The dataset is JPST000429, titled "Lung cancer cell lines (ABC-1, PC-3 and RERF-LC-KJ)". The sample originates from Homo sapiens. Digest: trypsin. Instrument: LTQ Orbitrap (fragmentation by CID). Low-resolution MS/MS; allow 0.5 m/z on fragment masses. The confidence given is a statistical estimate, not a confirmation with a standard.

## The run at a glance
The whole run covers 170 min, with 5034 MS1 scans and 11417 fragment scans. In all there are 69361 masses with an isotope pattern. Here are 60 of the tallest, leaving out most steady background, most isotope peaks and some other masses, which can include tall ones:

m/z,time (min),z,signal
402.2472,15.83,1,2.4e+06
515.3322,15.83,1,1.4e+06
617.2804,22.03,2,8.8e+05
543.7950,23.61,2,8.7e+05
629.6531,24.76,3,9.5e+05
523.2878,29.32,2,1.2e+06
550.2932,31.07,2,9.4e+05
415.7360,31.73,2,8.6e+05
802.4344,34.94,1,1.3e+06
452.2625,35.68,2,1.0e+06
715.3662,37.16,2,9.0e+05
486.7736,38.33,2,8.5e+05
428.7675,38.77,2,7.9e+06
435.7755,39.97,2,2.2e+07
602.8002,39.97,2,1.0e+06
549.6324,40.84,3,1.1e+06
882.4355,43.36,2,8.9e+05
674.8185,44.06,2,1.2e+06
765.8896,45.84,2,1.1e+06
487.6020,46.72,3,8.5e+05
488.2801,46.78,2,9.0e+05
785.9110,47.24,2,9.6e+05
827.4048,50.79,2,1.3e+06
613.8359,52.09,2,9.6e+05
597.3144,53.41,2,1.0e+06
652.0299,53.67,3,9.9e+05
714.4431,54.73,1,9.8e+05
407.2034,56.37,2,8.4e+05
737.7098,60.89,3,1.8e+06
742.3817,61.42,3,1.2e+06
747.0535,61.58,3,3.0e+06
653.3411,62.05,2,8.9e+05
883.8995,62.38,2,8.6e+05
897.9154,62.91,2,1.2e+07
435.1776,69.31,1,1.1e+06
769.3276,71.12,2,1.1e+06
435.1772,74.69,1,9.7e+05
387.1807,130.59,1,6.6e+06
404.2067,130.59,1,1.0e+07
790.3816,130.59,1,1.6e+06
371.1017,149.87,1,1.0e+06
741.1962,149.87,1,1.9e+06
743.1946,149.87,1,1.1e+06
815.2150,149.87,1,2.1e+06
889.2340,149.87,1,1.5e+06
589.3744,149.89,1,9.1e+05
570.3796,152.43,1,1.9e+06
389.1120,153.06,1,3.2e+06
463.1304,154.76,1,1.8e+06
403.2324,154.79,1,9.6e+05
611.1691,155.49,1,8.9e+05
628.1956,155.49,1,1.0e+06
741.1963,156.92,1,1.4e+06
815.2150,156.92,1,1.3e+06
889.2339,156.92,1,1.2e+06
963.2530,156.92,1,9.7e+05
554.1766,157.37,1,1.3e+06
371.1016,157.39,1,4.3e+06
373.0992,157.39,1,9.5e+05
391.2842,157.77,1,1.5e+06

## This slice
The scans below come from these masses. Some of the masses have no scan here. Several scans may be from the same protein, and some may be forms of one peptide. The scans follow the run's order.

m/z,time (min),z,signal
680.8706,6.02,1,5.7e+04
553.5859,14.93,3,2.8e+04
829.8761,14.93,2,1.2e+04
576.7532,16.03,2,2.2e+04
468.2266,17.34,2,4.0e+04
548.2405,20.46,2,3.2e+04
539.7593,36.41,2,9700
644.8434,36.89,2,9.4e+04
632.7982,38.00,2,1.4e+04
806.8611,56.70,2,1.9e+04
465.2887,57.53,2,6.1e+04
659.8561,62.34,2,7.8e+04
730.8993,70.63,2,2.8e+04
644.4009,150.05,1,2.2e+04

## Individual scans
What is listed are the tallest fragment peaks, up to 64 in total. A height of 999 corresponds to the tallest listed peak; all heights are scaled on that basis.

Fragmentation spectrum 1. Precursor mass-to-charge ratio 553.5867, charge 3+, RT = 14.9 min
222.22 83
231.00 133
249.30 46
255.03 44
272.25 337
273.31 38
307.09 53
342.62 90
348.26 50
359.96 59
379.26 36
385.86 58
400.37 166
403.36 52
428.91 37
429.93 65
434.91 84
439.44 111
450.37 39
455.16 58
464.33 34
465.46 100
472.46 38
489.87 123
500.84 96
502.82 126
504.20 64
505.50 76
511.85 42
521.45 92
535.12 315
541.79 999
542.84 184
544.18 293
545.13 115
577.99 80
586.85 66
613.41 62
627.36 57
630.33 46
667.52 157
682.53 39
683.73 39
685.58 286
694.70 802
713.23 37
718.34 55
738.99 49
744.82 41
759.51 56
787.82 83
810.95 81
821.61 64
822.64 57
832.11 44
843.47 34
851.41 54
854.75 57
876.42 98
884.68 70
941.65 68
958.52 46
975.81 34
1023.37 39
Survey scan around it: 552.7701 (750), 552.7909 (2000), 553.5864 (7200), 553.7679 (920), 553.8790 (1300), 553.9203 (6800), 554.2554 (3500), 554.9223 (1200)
Possible peptides:
1. DHTSTAVGDGSSGSQPR (prob. 0.99)
Fragment annotation: 694.70 b15 2+, 272.25 y2, 544.18 y5, 400.37 y3, 545.13 y5 M+1, 577.99 b13-H2O 2+, 586.85 b13 2+, 718.34 y7, 630.33 b14 2+

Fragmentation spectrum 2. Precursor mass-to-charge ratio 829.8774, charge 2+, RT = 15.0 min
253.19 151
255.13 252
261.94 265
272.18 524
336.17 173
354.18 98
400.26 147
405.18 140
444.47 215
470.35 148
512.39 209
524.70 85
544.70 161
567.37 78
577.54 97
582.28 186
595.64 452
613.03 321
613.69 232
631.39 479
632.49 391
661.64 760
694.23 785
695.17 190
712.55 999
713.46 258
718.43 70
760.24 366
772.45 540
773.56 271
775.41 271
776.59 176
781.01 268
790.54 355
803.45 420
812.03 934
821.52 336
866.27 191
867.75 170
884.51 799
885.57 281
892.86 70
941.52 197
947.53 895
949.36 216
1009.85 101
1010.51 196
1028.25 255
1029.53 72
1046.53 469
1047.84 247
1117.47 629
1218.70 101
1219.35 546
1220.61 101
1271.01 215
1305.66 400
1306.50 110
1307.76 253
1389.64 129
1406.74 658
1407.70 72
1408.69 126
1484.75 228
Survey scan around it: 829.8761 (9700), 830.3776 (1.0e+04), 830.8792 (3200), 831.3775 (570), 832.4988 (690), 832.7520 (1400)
The same neutral mass as scan 1, at another charge and at about the same time. Recurring here: scan 1's y2, y3 and y7.
Possible peptides:
1. DHTSTAVGDGSSGSQPR (prob. 0.99)
Fragment annotation: 712.55 b7, 947.53 y10, 884.51 b9, 1406.74 y15, 1117.47 y12, 772.45 y16 2+, 272.18 y2, 631.39 y6, 1046.53 y11, 1305.66 y14, 885.57 b9 M+1, 775.41 y8, 713.46 b7 M+1, 255.13 y2-NH3, 1484.75 b16, 941.52 b10, 1010.51 b11-H2O, 776.59 y8 M+1, 336.17 b3-H2O, 253.19 b2, 470.35 y4-NH3, 400.26 y3, 1389.64 y15-NH3, 1306.50 y14 M+1, 1218.70 y13, 354.18 b3, 1407.70 y15 M+1, 1029.53 y11-NH3, 718.43 y7

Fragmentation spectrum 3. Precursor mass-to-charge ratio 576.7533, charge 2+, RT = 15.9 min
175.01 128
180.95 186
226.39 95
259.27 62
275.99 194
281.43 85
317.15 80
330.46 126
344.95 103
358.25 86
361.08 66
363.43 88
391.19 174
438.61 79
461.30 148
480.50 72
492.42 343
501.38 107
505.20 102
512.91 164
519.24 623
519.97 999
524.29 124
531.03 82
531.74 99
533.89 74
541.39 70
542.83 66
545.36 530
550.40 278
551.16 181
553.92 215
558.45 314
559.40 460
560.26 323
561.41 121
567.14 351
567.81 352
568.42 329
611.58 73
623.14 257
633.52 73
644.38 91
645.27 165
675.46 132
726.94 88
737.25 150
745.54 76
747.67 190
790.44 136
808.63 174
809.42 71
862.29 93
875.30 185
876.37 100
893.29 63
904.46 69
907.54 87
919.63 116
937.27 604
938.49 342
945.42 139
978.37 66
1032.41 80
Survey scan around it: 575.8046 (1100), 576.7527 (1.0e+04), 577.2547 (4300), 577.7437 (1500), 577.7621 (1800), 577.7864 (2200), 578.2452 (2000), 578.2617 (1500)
Possible peptides:
1. SQEANMTESR (prob. 0.99)
Fragment annotation: 937.27 y8, 567.81 precursor-H2O 2+, 492.42 y4, 623.14 y5, 391.19 y3, 737.25 y6, 175.01 y1, 344.95 b3, 317.15 a3, 978.37 b9

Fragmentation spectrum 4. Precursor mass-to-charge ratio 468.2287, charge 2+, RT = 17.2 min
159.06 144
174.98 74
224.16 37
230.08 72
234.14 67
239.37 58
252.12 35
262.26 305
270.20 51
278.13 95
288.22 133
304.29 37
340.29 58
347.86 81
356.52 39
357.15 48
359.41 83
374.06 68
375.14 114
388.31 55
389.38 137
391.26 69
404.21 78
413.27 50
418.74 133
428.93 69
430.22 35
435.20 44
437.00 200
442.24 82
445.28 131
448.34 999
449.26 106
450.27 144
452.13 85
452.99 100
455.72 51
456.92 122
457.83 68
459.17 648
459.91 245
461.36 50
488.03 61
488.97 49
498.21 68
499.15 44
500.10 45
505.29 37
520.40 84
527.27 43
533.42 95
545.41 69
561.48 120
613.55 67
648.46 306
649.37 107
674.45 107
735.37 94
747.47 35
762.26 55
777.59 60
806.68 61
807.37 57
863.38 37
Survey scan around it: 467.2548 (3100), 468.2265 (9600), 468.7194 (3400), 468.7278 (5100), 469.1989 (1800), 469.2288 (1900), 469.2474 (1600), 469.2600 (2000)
Possible peptides:
1. SAESIGESR (prob. 0.99)
Fragment annotation: 448.34 y4, 459.17 precursor-H2O 2+, 648.46 y6, 262.26 y2, 159.06 b2, 389.38 y7 2+, 288.22 b3, 561.48 y5, 375.14 b4, 649.37 y6 M+1, 674.45 b7, 449.26 y4 M+1, 391.26 y3, 545.41 b6, 777.59 y7, 270.20 b3-H2O, 357.15 b4-H2O, 527.27 b6-H2O, 430.22 y4-H2O

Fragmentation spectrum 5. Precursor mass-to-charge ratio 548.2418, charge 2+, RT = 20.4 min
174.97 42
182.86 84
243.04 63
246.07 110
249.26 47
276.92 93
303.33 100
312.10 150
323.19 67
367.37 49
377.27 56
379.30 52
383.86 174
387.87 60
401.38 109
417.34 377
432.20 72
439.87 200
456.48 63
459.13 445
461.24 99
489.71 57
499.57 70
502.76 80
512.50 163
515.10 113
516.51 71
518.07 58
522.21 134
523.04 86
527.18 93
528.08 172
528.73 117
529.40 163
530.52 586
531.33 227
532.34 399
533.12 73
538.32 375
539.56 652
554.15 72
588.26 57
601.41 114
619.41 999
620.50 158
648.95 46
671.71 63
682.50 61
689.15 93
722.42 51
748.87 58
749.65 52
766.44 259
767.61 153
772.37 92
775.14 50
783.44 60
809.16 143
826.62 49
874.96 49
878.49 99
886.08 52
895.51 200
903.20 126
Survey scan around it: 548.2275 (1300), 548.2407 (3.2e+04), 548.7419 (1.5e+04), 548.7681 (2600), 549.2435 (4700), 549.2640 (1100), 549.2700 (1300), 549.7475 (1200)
Possible peptides:
1. EAEFSDNQR (prob. 0.99)
Fragment annotation: 619.41 y5, 539.56 precursor-H2O 2+, 532.34 y4, 417.34 y3, 766.44 y6, 895.51 y7, 383.86 y6 2+, 620.50 y5 M+1, 767.61 y6 M+1, 601.41 y5-H2O, 303.33 y2, 878.49 y7-NH3

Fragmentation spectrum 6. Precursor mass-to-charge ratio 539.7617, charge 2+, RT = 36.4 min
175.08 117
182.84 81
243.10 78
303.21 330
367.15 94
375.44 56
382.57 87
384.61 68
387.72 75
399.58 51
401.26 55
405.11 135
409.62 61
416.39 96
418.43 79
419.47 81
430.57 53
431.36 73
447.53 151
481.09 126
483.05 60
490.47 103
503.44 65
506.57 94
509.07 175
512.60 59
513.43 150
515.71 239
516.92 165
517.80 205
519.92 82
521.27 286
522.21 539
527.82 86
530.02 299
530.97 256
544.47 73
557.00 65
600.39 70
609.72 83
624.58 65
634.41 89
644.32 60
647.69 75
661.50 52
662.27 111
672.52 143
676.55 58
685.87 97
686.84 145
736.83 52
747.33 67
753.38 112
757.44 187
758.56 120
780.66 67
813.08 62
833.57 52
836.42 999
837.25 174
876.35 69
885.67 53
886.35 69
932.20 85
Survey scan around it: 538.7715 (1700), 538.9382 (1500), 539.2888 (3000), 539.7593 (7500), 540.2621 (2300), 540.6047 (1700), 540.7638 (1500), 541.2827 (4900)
Possible peptides: unknown

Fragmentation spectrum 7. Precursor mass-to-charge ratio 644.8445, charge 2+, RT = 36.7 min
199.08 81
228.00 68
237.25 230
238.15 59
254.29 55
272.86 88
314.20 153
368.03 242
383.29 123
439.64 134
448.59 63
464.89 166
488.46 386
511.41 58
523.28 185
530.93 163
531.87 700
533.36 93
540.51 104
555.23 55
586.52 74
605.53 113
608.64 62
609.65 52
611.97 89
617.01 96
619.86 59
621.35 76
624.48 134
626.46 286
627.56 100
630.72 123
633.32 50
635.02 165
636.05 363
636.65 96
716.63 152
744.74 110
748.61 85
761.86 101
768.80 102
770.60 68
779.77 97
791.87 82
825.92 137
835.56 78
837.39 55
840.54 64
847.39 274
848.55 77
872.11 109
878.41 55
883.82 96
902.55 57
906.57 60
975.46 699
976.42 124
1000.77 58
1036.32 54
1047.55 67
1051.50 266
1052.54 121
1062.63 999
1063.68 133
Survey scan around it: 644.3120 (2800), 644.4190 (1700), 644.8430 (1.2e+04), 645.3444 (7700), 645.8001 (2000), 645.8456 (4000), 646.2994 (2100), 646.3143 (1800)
Possible peptides:
1. IISPVESDSSVR (prob. 0.90)
Fragment annotation: 1062.63 y10, 531.87 y10 2+, 975.46 y9, 488.46 y9 2+, 636.05 precursor-H2O 2+, 314.20 b3, 439.64 y8 2+, 1063.68 y10 M+1, 976.42 y9 M+1, 383.29 a4, 199.08 a2, 621.35 b6-H2O, 878.41 y8, 633.32 y6-NH3

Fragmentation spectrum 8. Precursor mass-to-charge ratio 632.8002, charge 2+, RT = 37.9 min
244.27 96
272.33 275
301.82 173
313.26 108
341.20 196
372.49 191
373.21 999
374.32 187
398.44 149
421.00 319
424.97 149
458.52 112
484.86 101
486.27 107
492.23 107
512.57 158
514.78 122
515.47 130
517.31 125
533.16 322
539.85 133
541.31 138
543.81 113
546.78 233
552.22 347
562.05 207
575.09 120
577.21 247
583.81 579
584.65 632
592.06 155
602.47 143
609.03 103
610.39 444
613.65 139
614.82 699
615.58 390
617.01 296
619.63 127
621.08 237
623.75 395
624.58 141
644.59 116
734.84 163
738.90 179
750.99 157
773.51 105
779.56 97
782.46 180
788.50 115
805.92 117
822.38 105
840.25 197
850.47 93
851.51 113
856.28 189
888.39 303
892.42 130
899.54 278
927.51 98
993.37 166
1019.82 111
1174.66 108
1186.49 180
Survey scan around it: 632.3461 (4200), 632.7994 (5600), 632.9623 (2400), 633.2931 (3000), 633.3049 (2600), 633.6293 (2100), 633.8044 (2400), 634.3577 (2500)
Possible peptides:
1. TSGMDASELTPR (prob. 0.99)
Fragment annotation: 373.21 y3, 623.75 precursor-H2O 2+, 888.39 y8, 272.33 y2, 374.32 y3 M+1, 993.37 b10, 892.42 b9, 486.27 y4, 492.23 b5, 773.51 y7

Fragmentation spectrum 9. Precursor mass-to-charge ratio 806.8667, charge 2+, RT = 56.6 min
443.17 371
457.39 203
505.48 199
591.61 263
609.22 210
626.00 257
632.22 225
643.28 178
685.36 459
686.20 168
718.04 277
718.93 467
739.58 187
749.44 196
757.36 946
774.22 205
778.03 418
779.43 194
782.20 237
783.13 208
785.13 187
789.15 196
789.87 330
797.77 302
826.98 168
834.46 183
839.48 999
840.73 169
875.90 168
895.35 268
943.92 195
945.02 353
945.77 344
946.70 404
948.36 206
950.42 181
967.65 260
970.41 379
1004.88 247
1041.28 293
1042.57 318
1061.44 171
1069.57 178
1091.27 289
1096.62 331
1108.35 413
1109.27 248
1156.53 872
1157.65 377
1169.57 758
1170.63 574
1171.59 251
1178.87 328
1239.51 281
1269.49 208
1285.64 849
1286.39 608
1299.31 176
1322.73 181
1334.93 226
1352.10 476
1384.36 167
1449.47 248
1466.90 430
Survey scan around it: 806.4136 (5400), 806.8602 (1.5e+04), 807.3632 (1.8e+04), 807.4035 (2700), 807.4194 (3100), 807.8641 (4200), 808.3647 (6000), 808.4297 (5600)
Possible peptides:
1. NNVEDAMGNYMLNK (prob. 0.90)
Fragment annotation: 839.48 y7, 1156.53 y10, 1285.64 y11, 1108.35 b10, 970.41 y8, 1157.65 y10 M+1, 797.77 precursor-H2O 2+, 1041.28 y9, 1091.27 b10-NH3, 1239.51 b11, 1109.27 b10 M+1, 1449.47 b13-NH3, 782.20 y6, 774.22 b7, 457.39 b4, 505.48 y4, 643.28 b6

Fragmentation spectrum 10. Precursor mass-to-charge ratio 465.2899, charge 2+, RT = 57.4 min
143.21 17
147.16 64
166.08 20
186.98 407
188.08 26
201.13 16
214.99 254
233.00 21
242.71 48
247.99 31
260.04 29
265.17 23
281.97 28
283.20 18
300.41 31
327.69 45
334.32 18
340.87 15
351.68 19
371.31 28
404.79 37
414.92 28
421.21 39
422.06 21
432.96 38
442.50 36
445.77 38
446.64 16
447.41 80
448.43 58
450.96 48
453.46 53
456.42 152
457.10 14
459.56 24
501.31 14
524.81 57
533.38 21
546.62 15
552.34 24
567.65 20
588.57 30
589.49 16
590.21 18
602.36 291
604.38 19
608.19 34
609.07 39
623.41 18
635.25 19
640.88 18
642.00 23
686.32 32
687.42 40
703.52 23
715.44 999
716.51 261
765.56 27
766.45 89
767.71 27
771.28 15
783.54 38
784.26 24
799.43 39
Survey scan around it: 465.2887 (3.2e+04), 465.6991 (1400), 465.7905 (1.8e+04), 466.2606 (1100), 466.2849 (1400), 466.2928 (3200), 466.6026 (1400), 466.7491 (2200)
Possible peptides:
1. DVIQTLIK (prob. 0.40)
2. TLINELVK (prob. 0.15)
Another sequence also explains some of the peaks.
Fragment annotation under the best match: 715.44 y6, 186.98 a2, 602.36 y5, 716.51 y6 M+1, 214.99 b2, 456.42 precursor-H2O 2+, 766.45 b7-NH3, 147.16 y1, 783.54 b7, 260.04 y2, 765.56 b7-H2O

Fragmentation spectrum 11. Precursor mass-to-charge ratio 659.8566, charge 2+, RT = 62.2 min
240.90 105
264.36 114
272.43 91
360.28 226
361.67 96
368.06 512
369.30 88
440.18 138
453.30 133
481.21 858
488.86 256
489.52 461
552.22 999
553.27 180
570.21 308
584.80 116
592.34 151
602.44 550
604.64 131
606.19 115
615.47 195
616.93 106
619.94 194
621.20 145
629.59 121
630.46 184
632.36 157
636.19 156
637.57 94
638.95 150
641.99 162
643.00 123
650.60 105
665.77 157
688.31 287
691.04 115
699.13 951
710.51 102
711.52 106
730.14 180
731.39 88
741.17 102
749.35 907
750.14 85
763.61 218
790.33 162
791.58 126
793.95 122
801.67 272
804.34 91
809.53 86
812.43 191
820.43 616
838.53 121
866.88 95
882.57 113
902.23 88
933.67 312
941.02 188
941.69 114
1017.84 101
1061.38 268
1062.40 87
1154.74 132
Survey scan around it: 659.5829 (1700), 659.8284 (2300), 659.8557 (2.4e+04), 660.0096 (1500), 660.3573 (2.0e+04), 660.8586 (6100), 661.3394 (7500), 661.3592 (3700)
Possible peptides:
1. EQQLAFLENVK (prob. 0.99)
Fragment annotation: 552.22 b5-H2O, 749.35 y6, 481.21 b4-H2O, 820.43 y7, 602.44 y5, 368.06 b3-H2O, 489.52 y4, 933.67 y8, 570.21 b5, 1061.38 y9, 360.28 y3, 812.43 b7-H2O, 1062.40 y9 M+1

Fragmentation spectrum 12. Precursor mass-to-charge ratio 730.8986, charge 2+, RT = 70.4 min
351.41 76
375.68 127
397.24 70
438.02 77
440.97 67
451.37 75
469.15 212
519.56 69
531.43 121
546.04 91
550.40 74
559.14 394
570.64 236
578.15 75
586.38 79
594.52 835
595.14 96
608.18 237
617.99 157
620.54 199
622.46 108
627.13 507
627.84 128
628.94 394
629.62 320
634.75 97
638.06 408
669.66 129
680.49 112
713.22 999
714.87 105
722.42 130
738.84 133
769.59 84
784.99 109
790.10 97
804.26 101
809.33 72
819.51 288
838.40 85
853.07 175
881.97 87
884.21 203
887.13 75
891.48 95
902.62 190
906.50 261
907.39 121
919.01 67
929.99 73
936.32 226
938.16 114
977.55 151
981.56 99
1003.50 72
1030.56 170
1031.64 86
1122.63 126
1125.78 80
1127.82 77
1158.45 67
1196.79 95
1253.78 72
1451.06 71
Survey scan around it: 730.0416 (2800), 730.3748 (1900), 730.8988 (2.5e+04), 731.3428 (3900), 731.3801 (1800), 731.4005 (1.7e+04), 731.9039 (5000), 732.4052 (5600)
Possible peptides:
1. VSSPLASFLQQQR (prob. 0.99)
Fragment annotation: 594.52 y10 2+, 638.06 y11 2+, 559.14 y4, 628.94 y11-H2O 2+, 819.51 y6, 906.50 y7, 902.62 b9, 1030.56 b10, 977.55 y8, 907.39 y7 M+1, 546.04 y9 2+, 1031.64 b10 M+1

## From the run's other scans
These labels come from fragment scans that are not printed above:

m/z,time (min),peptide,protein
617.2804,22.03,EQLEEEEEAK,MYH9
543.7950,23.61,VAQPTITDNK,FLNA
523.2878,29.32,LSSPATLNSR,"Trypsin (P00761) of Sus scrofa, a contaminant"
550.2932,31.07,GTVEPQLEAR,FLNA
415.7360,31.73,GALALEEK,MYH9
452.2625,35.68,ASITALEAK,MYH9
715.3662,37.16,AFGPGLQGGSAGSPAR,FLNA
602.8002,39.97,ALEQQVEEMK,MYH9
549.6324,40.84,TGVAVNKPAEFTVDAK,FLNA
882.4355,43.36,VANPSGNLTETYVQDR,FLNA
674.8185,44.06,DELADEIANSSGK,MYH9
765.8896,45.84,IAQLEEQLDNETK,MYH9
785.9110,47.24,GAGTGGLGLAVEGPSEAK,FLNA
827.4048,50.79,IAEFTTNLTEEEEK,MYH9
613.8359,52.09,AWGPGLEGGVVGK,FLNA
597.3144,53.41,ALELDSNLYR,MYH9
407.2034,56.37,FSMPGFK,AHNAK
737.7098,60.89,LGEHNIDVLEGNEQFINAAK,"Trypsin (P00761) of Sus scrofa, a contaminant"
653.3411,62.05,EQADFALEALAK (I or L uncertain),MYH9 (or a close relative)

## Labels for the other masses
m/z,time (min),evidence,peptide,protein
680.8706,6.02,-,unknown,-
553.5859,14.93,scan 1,DHTSTAVGDGSSGSQPR,EXPH5
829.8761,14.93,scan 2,DHTSTAVGDGSSGSQPR,EXPH5
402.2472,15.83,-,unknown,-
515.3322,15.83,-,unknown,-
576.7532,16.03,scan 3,SQEANMTESR,EXPH5
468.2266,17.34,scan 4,SAESIGESR,EXPH5
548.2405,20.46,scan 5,EAEFSDNQR,EXPH5
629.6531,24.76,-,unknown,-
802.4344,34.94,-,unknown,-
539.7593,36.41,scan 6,unknown,-
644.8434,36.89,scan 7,IISPVESDSSVR,EXPH5
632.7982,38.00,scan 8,TSGMDASELTPR,EXPH5
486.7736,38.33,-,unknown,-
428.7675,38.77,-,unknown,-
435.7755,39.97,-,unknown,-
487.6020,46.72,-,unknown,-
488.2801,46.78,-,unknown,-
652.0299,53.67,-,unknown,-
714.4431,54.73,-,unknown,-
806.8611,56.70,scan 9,NNVEDAMGNYMLNK,EXPH5
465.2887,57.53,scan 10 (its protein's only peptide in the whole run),DVIQTLIK (only a guess),"INVS, if the peptide is right (rests on one peptide)"
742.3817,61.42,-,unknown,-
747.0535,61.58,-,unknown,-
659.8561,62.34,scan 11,EQQLAFLENVK,EXPH5
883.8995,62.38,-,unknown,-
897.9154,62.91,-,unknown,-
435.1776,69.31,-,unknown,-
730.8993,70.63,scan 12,VSSPLASFLQQQR,EXPH5
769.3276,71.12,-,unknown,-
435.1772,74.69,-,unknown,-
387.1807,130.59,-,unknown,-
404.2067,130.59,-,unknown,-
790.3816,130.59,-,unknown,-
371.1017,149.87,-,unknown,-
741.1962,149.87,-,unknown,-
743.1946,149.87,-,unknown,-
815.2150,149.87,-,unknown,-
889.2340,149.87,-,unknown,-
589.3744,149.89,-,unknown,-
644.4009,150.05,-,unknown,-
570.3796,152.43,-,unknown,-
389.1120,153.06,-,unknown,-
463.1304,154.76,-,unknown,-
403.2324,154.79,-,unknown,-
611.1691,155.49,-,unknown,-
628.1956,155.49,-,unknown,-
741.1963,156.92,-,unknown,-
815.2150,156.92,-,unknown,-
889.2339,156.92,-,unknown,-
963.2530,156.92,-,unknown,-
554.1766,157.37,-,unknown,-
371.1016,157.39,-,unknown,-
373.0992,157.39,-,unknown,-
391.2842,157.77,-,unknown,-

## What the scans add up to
- Scans 1, 2, 3, 4, 5, 7, 8, 9, 11 and 12: 9 peptides of Exophilin-5 (EXPH5, Q8NEV8). These scans cover residues 1056-1069, 1144-1155, 1160-1171, 1466-1482, 1544-1553, 1650-1658, 1742-1750, 1766-1778 and 1892-1902 of its 1989 residues.